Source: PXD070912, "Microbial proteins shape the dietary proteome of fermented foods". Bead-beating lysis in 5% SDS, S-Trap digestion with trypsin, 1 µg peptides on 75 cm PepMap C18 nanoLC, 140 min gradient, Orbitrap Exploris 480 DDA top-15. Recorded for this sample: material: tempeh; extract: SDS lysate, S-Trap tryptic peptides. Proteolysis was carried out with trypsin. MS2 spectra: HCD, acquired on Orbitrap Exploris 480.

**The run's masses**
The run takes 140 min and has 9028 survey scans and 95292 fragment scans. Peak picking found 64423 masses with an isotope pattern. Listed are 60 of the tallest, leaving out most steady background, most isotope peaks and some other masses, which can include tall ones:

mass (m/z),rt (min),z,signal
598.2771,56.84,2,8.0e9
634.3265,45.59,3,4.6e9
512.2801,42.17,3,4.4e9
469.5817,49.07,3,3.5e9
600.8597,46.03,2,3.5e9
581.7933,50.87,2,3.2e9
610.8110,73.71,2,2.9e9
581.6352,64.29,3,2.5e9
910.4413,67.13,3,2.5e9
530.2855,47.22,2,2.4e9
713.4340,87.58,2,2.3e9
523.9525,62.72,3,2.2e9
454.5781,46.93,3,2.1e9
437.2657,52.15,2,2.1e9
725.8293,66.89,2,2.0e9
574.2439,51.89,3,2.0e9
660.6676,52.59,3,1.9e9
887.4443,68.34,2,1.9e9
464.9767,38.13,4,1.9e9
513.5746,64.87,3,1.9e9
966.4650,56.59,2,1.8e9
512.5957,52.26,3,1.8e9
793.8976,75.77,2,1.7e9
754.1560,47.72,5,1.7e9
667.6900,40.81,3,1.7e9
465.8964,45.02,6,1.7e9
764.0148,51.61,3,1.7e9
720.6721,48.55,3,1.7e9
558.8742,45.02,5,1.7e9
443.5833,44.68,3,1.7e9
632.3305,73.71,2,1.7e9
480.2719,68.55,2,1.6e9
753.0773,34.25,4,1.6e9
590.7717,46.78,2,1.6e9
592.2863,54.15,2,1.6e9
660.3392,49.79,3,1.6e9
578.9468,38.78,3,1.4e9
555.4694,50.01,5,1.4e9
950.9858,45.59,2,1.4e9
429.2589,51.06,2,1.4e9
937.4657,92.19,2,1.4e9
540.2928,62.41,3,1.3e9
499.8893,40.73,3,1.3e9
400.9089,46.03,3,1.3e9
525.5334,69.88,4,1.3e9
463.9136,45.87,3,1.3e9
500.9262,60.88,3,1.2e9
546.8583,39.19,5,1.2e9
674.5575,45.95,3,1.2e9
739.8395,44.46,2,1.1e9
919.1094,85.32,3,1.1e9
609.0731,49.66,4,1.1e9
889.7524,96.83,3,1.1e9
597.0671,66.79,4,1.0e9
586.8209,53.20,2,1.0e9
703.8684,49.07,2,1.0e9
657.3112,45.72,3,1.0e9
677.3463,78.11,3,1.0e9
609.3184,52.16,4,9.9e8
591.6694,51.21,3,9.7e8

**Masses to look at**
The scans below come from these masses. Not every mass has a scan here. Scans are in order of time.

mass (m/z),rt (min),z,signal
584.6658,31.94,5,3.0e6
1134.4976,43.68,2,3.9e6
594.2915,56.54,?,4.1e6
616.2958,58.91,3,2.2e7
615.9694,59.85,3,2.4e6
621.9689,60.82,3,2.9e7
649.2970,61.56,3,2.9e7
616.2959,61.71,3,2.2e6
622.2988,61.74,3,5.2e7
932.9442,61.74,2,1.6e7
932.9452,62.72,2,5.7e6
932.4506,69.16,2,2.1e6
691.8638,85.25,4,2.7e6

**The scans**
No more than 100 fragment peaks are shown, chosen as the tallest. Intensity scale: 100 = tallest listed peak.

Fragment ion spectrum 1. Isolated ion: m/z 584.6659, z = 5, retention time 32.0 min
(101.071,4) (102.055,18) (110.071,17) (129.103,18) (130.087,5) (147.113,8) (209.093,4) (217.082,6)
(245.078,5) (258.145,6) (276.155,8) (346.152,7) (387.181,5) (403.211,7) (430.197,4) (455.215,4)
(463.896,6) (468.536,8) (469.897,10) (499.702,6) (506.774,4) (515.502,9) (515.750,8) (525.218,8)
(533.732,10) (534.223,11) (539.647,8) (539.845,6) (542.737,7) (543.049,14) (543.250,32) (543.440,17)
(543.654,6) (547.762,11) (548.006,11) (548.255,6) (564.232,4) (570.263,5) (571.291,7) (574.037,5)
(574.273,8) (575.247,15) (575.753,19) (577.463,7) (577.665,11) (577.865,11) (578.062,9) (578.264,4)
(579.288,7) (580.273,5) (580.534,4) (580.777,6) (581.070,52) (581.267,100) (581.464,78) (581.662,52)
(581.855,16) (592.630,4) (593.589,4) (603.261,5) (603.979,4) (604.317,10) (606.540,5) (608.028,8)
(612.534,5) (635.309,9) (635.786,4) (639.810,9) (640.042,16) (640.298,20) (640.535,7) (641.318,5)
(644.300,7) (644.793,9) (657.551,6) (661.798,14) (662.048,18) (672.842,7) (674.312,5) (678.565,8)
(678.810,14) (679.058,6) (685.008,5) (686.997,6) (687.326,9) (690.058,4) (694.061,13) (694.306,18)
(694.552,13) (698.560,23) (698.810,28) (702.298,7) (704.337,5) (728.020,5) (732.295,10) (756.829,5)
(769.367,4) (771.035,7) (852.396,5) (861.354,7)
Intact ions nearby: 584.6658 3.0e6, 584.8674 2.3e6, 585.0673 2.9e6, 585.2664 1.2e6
Possible sequences:
  [-17.0265]-QPHQEEEHEQKEEHEWHRKEEK | 0.99
Assignments:
581.267 p-NH3^5+
581.464 p-NH3^5+ 13C
581.662 p-NH3^5+ 13C2
581.070 p-H2O^5+
543.250 y20^5+ 13C
102.055 imm(E)
129.103 y1-H2O
110.071 imm(H)
543.049 y20^5+
732.295 b6
469.897 y10^3+
639.810 y9^2+
687.326 y15^3+ 13C
147.113 y1
276.155 y2
346.152 b3
571.291 y8^2+
861.354 b7
686.997 y15^3+
258.145 y2-H2O
499.702 b8^2+
641.318 y14^3+
756.829 b12^2+
130.087 y1-NH3
603.261 b5
704.337 y10^2+
387.181 y3-H2O
506.774 y7^2+
101.071 imm(Q)
564.232 b9^2+
593.589 b14^3+
209.093 b2

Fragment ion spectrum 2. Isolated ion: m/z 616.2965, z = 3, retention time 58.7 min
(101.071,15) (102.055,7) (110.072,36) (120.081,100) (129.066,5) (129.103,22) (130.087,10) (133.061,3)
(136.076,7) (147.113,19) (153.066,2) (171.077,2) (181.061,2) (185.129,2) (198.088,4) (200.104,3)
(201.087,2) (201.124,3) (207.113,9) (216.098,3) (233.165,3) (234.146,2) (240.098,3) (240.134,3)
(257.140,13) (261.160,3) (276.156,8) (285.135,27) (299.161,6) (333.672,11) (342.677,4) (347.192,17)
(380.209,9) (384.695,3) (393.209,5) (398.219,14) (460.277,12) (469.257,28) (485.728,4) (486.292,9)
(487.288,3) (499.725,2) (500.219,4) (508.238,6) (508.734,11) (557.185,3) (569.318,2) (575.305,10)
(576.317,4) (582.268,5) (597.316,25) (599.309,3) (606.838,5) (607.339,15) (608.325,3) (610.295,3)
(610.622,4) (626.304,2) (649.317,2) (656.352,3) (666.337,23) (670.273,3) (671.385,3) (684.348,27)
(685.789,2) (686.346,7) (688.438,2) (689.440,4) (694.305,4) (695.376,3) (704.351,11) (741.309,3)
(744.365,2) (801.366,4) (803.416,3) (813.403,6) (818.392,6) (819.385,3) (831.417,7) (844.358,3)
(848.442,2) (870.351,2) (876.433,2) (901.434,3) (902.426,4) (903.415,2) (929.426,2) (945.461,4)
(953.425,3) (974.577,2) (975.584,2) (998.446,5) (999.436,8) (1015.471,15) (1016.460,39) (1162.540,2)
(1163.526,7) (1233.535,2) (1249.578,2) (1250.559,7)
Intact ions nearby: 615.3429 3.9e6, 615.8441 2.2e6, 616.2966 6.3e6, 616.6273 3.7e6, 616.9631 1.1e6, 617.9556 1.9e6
Possible sequences:
  HFLAQSFNTN[-17.0265]EDIAEK | 0.40
  HFLAQSFN[-17.0265]TNEDIAEK | 0.30
Too few site-determining ions to place the modification firmly.
Assignments, taking the likeliest candidate:
120.081 imm(F)
1016.460 y9
110.072 imm(H)
469.257 b4
684.348 b6
285.135 b2
597.316 b5
666.337 b6-H2O
129.103 y1-H2O
147.113 y1
347.192 y3
101.071 imm(Q)
398.219 b3
257.140 a2
460.277 y4
508.734 y9^2+
333.672 b6-H2O^2+
704.351 y6
130.087 y1-NH3
575.305 y5
380.209 b3-H2O
276.156 y2
999.436 y9-NH3
102.055 imm(E)
1250.559 y11
1163.526 y10
831.417 b7
299.161 b5^2+
813.403 b7-H2O
998.446 y9-H2O
582.268 y10^2+
694.305 b12^2+
198.088 int(QS-H2O)
801.366 y7
945.461 b8
610.622 p-NH3^3+
342.677 b6^2+
500.219 y9-NH3^2+
656.352 a6
261.160 int(FL)
610.295 p-H2O^3+
200.104 int(AQ)
216.098 int(QS)
233.165 int(FL-CO)
685.789 b12-NH3^2+
1233.535 y11-NH3
499.725 y9-H2O^2+
569.318 a5
185.129 int(LA)
201.087 int(AE)

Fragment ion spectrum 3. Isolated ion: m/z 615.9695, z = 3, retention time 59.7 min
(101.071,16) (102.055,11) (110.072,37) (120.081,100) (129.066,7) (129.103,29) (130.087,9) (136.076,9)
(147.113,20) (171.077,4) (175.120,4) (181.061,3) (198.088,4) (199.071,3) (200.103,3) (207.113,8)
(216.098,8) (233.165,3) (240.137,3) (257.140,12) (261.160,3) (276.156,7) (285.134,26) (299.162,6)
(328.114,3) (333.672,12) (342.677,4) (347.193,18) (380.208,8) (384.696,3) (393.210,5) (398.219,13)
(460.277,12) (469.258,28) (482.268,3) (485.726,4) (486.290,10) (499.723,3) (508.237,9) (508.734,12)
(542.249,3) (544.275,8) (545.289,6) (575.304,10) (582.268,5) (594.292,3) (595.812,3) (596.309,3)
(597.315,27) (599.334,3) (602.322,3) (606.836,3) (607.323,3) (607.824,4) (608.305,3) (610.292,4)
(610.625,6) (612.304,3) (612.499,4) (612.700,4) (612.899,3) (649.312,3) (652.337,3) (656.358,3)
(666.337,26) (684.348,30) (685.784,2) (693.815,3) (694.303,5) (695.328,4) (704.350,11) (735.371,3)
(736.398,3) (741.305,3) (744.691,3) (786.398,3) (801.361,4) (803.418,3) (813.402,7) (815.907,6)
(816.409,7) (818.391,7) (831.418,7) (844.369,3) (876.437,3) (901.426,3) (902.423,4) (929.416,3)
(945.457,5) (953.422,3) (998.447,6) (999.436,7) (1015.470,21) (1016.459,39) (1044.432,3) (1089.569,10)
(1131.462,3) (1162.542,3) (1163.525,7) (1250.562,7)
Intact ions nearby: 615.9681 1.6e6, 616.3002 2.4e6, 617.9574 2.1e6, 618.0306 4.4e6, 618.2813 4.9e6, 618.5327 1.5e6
Possible sequences:
  HFLAQSFNT[-18.0106]NEDIAEK | 0.90
Assignments:
120.081 imm(F)
110.072 imm(H)
684.348 b6
129.103 y1-H2O
469.258 b4
597.315 b5
285.134 b2
666.337 b6-H2O
1015.470 y9
147.113 y1
347.193 y3
101.071 imm(Q)
398.219 b3
333.672 b6-H2O^2+
257.140 a2
460.277 y4
704.350 y6
102.055 imm(E)
575.304 y5
130.087 y1-NH3
508.237 y9^2+
380.208 b3-H2O
216.098 int(QS)
276.156 y2
818.391 y7
831.418 b7
813.402 b7-H2O
998.447 y9-NH3
299.162 b5^2+
610.625 p-NH3^3+ 13C
945.457 b8
342.677 b6^2+
198.088 int(NT[-18.0106])
610.292 p-NH3^3+
801.361 y7-NH3
1162.542 y10
901.426 y8
261.160 int(FL)
693.815 b12^2+
233.165 int(FL-CO)
803.418 a7
200.103 int(AQ)
499.723 y9-NH3^2+

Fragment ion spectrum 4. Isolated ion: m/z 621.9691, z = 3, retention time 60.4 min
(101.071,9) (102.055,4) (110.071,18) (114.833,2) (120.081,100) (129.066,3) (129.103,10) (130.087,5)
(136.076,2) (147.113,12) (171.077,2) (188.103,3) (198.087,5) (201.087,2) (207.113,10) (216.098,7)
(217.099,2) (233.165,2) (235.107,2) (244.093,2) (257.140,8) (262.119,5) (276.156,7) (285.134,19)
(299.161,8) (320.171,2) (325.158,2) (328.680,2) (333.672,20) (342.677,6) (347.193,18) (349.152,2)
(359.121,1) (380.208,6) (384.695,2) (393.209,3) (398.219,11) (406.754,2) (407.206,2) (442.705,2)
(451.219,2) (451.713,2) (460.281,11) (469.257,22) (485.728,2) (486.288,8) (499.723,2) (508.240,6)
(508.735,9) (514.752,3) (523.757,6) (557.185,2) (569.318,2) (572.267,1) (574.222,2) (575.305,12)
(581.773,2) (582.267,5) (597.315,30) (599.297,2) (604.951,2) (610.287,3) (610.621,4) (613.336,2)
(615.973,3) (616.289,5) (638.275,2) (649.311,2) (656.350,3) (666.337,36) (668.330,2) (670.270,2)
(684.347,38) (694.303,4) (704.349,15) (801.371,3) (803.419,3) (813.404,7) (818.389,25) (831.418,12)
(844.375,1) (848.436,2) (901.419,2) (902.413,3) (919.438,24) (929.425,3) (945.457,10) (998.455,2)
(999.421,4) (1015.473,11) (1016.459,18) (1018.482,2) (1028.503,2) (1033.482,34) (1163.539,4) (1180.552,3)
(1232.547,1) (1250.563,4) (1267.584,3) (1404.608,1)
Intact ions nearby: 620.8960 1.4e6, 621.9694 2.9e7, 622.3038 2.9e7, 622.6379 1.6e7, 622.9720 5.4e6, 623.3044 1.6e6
Against scan 3, the neutral mass is about 18.00 Da heavier. The peaks in common include scan 3's b8, y1, y2, y3, y4, y5, y6 and y7. Moved by the same mass: that scan's y8 to 919.438, y9 to 1033.482, y10 to 1180.552.
Possible sequences:
  HFLAQSFNTNEDIAEK | 0.99
Assignments:
120.081 imm(F)
684.347 b6
666.337 b6-H2O
1033.482 y9
597.315 b5
818.389 y7
919.438 y8
469.257 b4
333.672 b6-H2O^2+
285.134 b2
1016.459 y9-NH3
347.193 y3
110.071 imm(H)
704.349 y6
831.418 b7
147.113 y1
575.305 y5
1015.473 y9-H2O
398.219 b3
460.281 y4
945.457 b8
207.113 int(SF-CO)
129.103 y1-H2O
508.735 y9-NH3^2+
101.071 imm(Q)
257.140 a2
299.161 b5^2+
276.156 y2
813.404 b7-H2O
216.098 int(QS)
342.677 b6^2+
380.208 b3-H2O
508.240 y9-H2O^2+
523.757 b9^2+
130.087 y1-NH3
262.119 int(FN)
582.267 y10-NH3^2+
198.087 int(QS-H2O)
616.289 p-NH3^3+
102.055 imm(E)
1250.563 y11-NH3
694.303 b12-NH3^2+
902.413 y8-NH3
801.371 y7-NH3
656.350 a6
514.752 b9-H2O^2+
1267.584 y11
1180.552 y10
188.103 int(QS-CO)
803.419 a7
901.419 y8-H2O
581.773 y10-H2O^2+
407.206 b7-H2O^2+
235.107 int(SF)
451.219 y8-H2O^2+
451.713 y8-NH3^2+
349.152 int(SFN)
569.318 a5
201.087 int(AE)
217.099 int(SF-H2O)
244.093 int(NE)
1028.503 b9-H2O
572.267 b10-NH3^2+
359.121 int(NED)
1404.608 b12

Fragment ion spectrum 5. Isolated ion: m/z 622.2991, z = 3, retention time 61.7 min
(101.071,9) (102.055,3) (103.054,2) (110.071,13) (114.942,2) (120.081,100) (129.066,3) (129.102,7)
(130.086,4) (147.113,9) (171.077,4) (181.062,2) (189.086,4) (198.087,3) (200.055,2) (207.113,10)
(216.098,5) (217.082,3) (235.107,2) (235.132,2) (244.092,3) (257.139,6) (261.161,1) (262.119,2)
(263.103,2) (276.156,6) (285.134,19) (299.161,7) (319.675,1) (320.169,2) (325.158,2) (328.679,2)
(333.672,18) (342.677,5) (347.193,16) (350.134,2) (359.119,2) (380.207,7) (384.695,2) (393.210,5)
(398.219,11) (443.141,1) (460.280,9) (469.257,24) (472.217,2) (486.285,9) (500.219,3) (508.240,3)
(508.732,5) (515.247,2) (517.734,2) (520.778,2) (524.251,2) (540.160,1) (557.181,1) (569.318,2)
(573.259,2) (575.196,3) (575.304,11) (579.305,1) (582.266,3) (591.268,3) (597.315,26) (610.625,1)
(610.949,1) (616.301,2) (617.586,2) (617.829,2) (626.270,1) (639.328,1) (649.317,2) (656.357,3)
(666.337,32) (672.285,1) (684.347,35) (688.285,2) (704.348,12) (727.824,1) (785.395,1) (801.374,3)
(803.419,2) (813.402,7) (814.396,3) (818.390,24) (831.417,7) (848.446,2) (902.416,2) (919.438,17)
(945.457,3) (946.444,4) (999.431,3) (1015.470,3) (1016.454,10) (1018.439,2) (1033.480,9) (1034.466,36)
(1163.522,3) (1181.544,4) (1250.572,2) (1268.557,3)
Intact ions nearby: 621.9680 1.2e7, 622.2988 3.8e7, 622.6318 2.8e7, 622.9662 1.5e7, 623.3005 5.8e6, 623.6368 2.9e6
Relative to scan 4, the neutral mass is about 0.99 Da heavier. The peaks in common include scan 4's y1, y2, y3, y4, y5, y6, y7 and y8. Shifted by that mass, divided by the ion's charge: that scan's b8 to 946.444, b9^2+ to 524.251, y9 to 1034.466, y10 to 1181.544, y11 to 1268.557.
Possible sequences:
  HFLAQSFN[+0.9840]TNEDIAEK | 0.95
Assignments:
120.081 imm(F)
1034.466 y9
684.347 b6
666.337 b6-H2O
597.315 b5
818.390 y7
469.257 b4
285.134 b2
333.672 b6-H2O^2+
919.438 y8
347.193 y3
110.071 imm(H)
704.348 y6
575.304 y5
398.219 b3
1016.454 y9-H2O
207.113 int(SF-CO)
101.071 imm(Q)
147.113 y1
460.280 y4
831.417 b7
380.207 b3-H2O
129.102 y1-H2O
813.402 b7-H2O
299.161 b5^2+
276.156 y2
257.139 a2
508.732 y9-H2O^2+
342.677 b6^2+
216.098 int(QS)
1181.544 y10
130.086 y1-NH3
189.086 int(N[+0.9840]T-CO)
946.444 b8
814.396 b7-NH3
198.087 int(QS-H2O)
244.092 int(NE)
1268.557 y11
591.268 y10^2+
582.266 y10-H2O^2+
1163.522 y10-H2O
102.055 imm(E)
656.357 a6
217.082 int(N[+0.9840]T)
263.103 int(FN[+0.9840])
359.119 int(NED)
235.107 int(SF)
902.416 y8-NH3
235.132 b4^2+
524.251 b9^2+
803.419 a7
517.734 y9^2+
569.318 a5
350.134 int(SFN[+0.9840])
515.247 b9-H2O^2+
261.161 int(FL)
626.270 y11-NH3^2+
579.305 b5-H2O

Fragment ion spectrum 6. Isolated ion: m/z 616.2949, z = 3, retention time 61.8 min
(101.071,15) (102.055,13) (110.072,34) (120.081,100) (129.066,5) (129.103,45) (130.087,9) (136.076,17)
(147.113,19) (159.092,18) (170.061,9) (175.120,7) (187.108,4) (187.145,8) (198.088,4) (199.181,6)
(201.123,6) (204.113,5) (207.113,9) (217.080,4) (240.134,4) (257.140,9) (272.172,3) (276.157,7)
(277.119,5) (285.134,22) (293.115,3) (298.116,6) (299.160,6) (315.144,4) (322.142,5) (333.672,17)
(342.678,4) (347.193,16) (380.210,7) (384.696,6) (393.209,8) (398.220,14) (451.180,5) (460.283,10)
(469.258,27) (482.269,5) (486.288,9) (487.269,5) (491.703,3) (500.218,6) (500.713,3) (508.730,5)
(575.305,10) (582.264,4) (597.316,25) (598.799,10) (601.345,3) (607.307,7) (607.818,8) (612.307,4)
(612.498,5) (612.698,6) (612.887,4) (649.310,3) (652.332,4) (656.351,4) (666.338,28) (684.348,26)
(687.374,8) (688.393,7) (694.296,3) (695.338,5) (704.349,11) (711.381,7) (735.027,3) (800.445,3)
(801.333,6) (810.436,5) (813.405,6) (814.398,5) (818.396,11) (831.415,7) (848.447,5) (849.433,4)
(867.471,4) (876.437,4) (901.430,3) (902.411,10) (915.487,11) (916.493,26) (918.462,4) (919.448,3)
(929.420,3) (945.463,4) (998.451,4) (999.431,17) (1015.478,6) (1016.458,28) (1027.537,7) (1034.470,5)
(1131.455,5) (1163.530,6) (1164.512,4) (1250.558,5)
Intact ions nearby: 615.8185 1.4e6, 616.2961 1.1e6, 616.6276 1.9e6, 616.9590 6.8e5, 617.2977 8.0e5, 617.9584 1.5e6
Against scan 4, this peptide measures about 17.02 Da lighter. Shared peaks include that scan's y1, y2, y3, y4, y5, y6, y7 and y8. Moved by the same mass: that scan's y9 to 1016.458, y10 to 1163.530, y11 to 1250.558.
Possible sequences:
  HFLAQSFN[-17.0265]TNEDIAEK | 0.65
  HFLAQSFNTN[-17.0265]EDIAEK | 0.05
Too few site-determining ions to place the modification firmly.
Assignments, taking the likeliest candidate:
120.081 imm(F)
129.103 y1-H2O
110.072 imm(H)
1016.458 y9
666.338 b6-H2O
469.258 b4
684.348 b6
597.316 b5
285.134 b2
147.113 y1
999.431 y9-NH3
333.672 b6-H2O^2+
347.193 y3
101.071 imm(Q)
398.220 b3
102.055 imm(E)
704.349 y6
818.396 y7
902.411 y8-NH3
575.305 y5
460.283 y4
257.140 a2
130.087 y1-NH3
831.415 b7
276.157 y2
380.210 b3-H2O
1163.530 y10
813.405 b7-H2O
500.218 y9-NH3^2+
299.160 b5^2+
508.730 y9^2+
1250.558 y11
814.398 b7-NH3
998.451 y9-H2O
656.351 a6
342.678 b6^2+
582.264 y10^2+
694.296 b12^2+
919.448 y8
901.430 y8-H2O

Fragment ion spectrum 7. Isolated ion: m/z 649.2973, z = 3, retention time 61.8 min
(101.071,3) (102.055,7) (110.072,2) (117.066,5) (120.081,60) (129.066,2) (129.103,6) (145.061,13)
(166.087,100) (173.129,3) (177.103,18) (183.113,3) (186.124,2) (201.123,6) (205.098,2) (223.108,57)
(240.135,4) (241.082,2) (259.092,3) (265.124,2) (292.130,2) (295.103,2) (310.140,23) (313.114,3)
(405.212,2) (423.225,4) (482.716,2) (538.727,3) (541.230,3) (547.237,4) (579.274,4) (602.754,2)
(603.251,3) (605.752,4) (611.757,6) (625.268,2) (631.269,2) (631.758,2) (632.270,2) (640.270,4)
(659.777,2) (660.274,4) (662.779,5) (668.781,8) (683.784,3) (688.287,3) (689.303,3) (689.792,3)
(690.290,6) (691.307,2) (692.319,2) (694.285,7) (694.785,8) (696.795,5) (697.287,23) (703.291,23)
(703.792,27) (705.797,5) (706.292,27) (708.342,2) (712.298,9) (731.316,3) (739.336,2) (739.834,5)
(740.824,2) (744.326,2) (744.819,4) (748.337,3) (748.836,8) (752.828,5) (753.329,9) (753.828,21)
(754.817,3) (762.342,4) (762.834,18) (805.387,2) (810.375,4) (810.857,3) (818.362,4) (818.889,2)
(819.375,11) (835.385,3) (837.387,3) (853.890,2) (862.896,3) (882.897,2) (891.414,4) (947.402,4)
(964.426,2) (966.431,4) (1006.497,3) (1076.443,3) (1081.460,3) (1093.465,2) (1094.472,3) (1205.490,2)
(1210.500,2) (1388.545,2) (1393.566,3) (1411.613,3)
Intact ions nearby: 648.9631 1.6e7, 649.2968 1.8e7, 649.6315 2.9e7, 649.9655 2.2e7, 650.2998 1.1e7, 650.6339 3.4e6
Possible sequences: no confident match

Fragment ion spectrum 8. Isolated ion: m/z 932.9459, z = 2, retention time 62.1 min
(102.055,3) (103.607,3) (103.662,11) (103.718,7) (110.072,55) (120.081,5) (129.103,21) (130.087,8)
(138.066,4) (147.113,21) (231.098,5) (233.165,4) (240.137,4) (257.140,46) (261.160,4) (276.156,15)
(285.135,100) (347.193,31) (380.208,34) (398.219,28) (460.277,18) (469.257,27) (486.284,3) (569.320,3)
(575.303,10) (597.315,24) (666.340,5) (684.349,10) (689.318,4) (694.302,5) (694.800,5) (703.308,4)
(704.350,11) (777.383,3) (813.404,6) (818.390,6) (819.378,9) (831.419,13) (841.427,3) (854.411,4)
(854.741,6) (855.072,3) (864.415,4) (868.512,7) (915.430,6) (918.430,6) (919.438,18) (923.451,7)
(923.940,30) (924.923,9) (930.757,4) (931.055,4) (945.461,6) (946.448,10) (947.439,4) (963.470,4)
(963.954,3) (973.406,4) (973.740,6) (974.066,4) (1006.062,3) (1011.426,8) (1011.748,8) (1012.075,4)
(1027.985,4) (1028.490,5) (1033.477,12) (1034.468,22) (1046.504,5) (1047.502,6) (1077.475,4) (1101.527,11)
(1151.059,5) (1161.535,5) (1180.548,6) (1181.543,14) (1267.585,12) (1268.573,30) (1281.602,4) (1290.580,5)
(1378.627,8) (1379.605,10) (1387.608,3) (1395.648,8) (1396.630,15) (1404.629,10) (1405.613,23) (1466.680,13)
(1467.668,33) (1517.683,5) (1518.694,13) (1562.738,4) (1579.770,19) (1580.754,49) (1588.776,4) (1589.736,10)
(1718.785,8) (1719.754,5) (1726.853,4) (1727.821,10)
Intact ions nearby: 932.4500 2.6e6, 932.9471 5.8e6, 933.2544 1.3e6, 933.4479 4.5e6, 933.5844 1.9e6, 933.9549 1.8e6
The same neutral mass as scan 5, at another charge and at about the same time. Recurring here: that scan's y4, y5, y6, y7, y8, y9, y10 and y11.
Possible sequences:
  HFLAQSFN[+0.9840]TNEDIAEK | 0.80
  HFLAQSFNTN[+0.9840]EDIAEK | 0.20
Too few site-determining ions to place the modification firmly.
Assignments, taking the likeliest candidate:
285.135 b2
110.072 imm(H)
1580.754 y14
257.140 a2
380.208 b3-H2O
1467.668 y13
347.193 y3
1268.573 y11
923.940 p-H2O^2+
398.219 b3
469.257 b4
597.315 b5
1405.613 b12
1034.468 y9
129.103 y1-H2O
147.113 y1
460.277 y4
919.438 y8
1396.630 y12
276.156 y2
1181.543 y10
831.419 b7
1518.694 b13
704.350 y6
684.349 b6
1727.821 y15
1379.605 y12-NH3
575.303 y5
946.448 b8
1589.736 b14
1718.785 b15
130.087 y1-NH3
1378.627 y12-H2O
813.404 b7-H2O
818.390 y7
1047.502 b9
1290.580 b11
1161.535 b10
694.800 b12-NH3^2+
120.081 imm(F)
694.302 b12-H2O^2+
666.340 b6-H2O
261.160 int(FL)
1562.738 y14-H2O
233.165 int(FL-CO)
703.308 b12^2+
864.415 y15^2+
102.055 imm(E)
1387.608 b12-H2O
569.320 a5

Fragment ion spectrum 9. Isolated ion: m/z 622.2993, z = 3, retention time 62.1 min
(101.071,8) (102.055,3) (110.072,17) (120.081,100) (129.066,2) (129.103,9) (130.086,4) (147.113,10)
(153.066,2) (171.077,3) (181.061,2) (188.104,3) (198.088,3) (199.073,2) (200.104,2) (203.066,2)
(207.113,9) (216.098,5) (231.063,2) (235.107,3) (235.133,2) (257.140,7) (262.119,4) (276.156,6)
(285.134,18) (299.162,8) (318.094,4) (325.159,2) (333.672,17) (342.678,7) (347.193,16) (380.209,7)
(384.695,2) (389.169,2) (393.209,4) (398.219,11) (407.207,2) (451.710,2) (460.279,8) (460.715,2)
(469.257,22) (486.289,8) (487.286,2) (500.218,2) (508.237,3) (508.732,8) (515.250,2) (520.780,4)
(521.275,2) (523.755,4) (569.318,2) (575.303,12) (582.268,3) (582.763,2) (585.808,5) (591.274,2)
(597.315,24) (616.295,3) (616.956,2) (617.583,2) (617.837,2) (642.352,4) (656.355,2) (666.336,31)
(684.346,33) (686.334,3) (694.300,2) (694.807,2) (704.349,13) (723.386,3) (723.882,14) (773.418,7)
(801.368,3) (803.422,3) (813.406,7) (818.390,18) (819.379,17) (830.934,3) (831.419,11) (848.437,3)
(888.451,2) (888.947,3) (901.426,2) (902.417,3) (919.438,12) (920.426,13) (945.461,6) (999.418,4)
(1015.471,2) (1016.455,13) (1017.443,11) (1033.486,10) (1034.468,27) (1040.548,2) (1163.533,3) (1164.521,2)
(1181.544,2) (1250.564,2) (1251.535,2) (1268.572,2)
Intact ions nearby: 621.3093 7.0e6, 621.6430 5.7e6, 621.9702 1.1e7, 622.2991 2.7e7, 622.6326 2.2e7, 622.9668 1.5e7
The same precursor as scan 5 and at about the same time. A modification may sit on another residue here, which would move the fragments between the two sites. The peaks in common include that scan's y3, y4, y5, y6, y9, y10, y10^2+ and y11.
Possible sequences:
  HFLAQSFNTN[+0.9840]EDIAEK | 0.95
Assignments:
120.081 imm(F)
684.346 b6
666.336 b6-H2O
1034.468 y9
597.315 b5
469.257 b4
285.134 b2
819.379 y7
333.672 b6-H2O^2+
110.072 imm(H)
347.193 y3
704.349 y6
920.426 y8
1016.455 y9-H2O
575.303 y5
1017.443 y9-NH3
831.419 b7
398.219 b3
147.113 y1
207.113 int(SF-CO)
129.103 y1-H2O
101.071 imm(Q)
460.279 y4
508.732 y9-H2O^2+
299.162 b5^2+
257.140 a2
342.678 b6^2+
813.406 b7-H2O
380.209 b3-H2O
945.461 b8
276.156 y2
216.098 int(QS)
262.119 int(FN)
130.086 y1-NH3
523.755 b9^2+
801.368 y7-H2O
102.055 imm(E)
686.334 y6-H2O
198.088 int(QS-H2O)
616.295 p-H2O^3+
582.268 y10-H2O^2+
902.417 y8-H2O
1163.533 y10-H2O
803.422 a7
235.107 int(SF)
188.104 int(QS-CO)
1164.521 y10-NH3
460.715 y8^2+
569.318 a5
656.355 a6
1181.544 y10
591.274 y10^2+
582.763 y10-NH3^2+
407.207 b7-H2O^2+
1268.572 y11
1251.535 y11-NH3
694.807 b12-H2O^2+ 13C
1250.564 y11-H2O
235.133 b4^2+
694.300 b12-H2O^2+
515.250 b9-NH3^2+
451.710 y8-H2O^2+
200.104 int(AQ)

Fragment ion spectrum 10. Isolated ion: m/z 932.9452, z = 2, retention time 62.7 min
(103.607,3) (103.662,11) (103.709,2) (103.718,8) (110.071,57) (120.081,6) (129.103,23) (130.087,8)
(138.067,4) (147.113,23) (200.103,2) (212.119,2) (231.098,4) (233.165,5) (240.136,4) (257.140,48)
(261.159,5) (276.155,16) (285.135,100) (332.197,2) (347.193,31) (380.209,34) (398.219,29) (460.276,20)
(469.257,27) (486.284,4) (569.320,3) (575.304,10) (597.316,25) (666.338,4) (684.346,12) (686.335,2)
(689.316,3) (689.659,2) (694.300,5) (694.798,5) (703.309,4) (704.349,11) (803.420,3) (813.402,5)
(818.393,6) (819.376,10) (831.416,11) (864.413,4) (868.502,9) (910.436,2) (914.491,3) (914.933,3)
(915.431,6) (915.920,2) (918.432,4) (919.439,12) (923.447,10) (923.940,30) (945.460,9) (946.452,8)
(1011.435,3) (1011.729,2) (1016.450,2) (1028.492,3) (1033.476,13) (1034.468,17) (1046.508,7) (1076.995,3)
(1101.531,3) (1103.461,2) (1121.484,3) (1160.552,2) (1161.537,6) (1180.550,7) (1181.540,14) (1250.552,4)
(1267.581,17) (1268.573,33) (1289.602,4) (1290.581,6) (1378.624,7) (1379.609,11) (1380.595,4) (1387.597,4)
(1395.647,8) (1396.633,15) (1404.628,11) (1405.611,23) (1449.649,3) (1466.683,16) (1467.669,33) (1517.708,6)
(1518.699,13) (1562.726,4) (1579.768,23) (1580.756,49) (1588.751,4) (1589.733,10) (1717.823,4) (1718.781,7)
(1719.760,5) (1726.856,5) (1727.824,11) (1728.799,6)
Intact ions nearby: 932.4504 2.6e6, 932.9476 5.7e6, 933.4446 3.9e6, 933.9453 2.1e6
Same neutral mass as scan 9, in a different charge state. Shared peaks include that scan's y3, y4, y5, y6, y7, y9, y10 and y11.
Possible sequences:
  HFLAQSFNTN[+0.9840]EDIAEK | 0.90
  HFLAQSFN[+0.9840]TNEDIAEK | 0.05
Too few site-determining ions to place the modification firmly.
Assignments, taking the likeliest candidate:
285.135 b2
110.071 imm(H)
1580.756 y14
257.140 a2
380.209 b3-H2O
1268.573 y11
1467.669 y13
347.193 y3
923.940 p-H2O^2+
398.219 b3
469.257 b4
597.316 b5
1405.611 b12
147.113 y1
129.103 y1-H2O
460.276 y4
1034.468 y9
276.155 y2
1396.633 y12
1181.540 y10
1518.699 b13
684.346 b6
1727.824 y15
704.349 y6
831.416 b7
1379.609 y12-NH3
575.304 y5
819.376 y7
1589.733 b14
945.460 b8
130.087 y1-NH3
1718.781 b15
1378.624 y12-H2O
1046.508 b9
1161.537 b10
120.081 imm(F)
1290.581 b11
233.165 int(FL-CO)
813.402 b7-H2O
261.159 int(FL)
694.798 b12-NH3^2+
694.300 b12-H2O^2+
1562.726 y14-H2O
666.338 b6-H2O
703.309 b12^2+
1250.552 y11-H2O
1387.597 b12-H2O
864.413 y15^2+
569.320 a5
1028.492 b9-H2O
803.420 a7
1449.649 y13-H2O
332.197 int(FLA)
1016.450 y9-H2O
686.335 y6-H2O
200.103 int(AQ)

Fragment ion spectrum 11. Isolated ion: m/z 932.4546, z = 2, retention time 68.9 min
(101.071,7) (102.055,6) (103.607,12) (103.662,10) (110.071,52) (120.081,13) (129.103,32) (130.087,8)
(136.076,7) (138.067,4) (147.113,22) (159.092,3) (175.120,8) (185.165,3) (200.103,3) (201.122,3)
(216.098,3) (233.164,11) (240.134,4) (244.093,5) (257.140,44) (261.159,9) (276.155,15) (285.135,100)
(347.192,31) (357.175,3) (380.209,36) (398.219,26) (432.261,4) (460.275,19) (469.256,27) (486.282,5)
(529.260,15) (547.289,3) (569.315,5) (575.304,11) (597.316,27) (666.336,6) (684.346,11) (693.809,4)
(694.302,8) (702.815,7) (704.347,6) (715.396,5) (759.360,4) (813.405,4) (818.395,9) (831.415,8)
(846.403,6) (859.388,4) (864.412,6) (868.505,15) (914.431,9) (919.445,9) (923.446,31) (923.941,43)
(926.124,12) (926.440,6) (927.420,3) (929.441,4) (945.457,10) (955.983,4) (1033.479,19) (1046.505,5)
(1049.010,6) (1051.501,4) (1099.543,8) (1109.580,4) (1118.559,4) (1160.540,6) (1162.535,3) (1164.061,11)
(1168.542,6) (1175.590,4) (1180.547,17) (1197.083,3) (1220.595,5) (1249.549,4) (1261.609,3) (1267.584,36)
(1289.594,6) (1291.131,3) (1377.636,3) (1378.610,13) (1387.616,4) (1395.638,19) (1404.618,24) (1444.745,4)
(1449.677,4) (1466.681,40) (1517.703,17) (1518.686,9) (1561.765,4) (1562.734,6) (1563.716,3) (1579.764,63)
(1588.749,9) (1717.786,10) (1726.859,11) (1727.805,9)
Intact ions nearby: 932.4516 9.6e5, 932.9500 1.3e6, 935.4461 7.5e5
Same neutral mass as scan 4, in a different charge state, but 9 min later. Recurring here: scan 4's y4, y5, y6, y7, y8, y9, y10 and y11.
Possible sequences:
  HFLAQSFNTNEDIAEK | 0.99
Assignments:
285.135 b2
1579.764 y14
110.071 imm(H)
257.140 a2
923.941 p-NH3^2+
1466.681 y13
380.209 b3-H2O
1267.584 y11
129.103 y1-H2O
923.446 p-H2O^2+
347.192 y3
597.316 b5
469.256 b4
398.219 b3
1404.618 b12
147.113 y1
1395.638 y12
1033.479 y9
460.275 y4
1180.547 y10
1517.703 b13
276.155 y2
120.081 imm(F)
1378.610 y12-NH3
233.164 int(FL-CO)
684.346 b6
575.304 y5
945.457 b8
1717.786 b15
1588.749 b14
261.159 int(FL)
919.445 y8
818.395 y7
130.087 y1-NH3
831.415 b7
694.302 b12-NH3^2+
702.815 b12^2+
101.071 imm(Q)
1160.540 b10
704.347 y6
1289.594 b11
1562.734 y14-NH3
666.336 b6-H2O
102.055 imm(E)
244.093 int(NE)
569.315 a5
1046.505 b9
813.405 b7-H2O
693.809 b12-H2O^2+
759.360 b13^2+
1561.765 y14-H2O
859.388 b15^2+
1162.535 y10-H2O
1377.636 y12-H2O
216.098 int(QS)
200.103 int(AQ)

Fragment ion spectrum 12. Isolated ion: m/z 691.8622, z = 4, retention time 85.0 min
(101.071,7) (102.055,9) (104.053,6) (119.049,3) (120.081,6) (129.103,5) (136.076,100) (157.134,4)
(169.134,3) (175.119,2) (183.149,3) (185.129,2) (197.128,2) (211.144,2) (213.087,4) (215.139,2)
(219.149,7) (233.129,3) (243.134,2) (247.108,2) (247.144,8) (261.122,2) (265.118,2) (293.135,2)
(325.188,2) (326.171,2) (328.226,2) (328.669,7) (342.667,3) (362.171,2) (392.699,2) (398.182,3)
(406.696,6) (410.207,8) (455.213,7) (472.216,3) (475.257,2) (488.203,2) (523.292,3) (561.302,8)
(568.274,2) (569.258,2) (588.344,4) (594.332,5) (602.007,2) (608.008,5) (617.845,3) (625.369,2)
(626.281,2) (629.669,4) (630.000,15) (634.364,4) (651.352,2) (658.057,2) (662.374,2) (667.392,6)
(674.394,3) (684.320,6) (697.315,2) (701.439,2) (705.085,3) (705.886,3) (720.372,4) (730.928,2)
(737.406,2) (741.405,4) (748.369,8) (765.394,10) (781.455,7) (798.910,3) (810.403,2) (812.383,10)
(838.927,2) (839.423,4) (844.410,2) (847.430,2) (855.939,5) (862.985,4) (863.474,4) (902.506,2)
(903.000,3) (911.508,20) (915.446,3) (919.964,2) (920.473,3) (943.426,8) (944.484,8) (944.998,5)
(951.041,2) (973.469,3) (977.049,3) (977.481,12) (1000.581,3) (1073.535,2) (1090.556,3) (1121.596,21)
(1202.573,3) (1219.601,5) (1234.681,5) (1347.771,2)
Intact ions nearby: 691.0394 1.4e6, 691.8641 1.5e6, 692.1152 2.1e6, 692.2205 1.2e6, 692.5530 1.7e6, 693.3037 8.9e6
Possible sequences:
  NRC[+57.0215]GPVQMPYTLLLPSSKEGLTFR | 0.99
Assignments:
136.076 imm(Y)
1121.596 y10
911.508 y16^2+
812.383 b7
102.055 imm(E)
943.426 b8
561.302 y10^2+
101.071 imm(Q)
781.455 y14^2+
120.081 imm(F)
104.053 imm(M)
684.320 b6
406.696 b7^2+
608.008 y16^3+
1234.681 y11
588.344 int(PYTLL)
862.985 y15^2+
169.134 int(PV-CO)
233.129 int(PY-CO)
674.394 y12^2+
617.845 y11^2+
472.216 b8^2+
183.149 int(LP-CO)
903.000 y16-NH3^2+
398.182 b7-NH3^2+
342.667 b6^2+
475.257 int(PYTL)
197.128 int(PV)
175.119 y1
362.171 int(PYT)
261.122 int(PY)
488.203 b4
730.928 y13^2+
1347.771 y12
902.506 y16-H2O^2+
215.139 int(TL)
293.135 b5^2+
265.118 int(YT)
247.108 int(YT-H2O)
325.188 int(PVQ)
211.144 int(LP)
328.226 int(TLL)

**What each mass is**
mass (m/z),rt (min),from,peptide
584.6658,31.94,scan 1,[-17.0265]-QPHQEEEHEQKEEHEWHRKEEK
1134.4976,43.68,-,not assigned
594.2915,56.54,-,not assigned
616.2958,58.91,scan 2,HFLAQSFNTN[-17.0265]EDIAEK (only a guess)
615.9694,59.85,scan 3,HFLAQSFNT[-18.0106]NEDIAEK
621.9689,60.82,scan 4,HFLAQSFNTNEDIAEK
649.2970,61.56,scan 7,not assigned
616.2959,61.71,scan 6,HFLAQSFN[-17.0265]TNEDIAEK (uncertain)
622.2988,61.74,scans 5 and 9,HFLAQSFNTN[+0.9840]EDIAEK
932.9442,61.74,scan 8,HFLAQSFN[+0.9840]TNEDIAEK (site uncertain)
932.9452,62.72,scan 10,HFLAQSFNTN[+0.9840]EDIAEK (site uncertain)
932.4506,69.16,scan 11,HFLAQSFNTNEDIAEK
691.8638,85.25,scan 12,NRC[+57.0215]GPVQMPYTLLLPSSKEGLTFR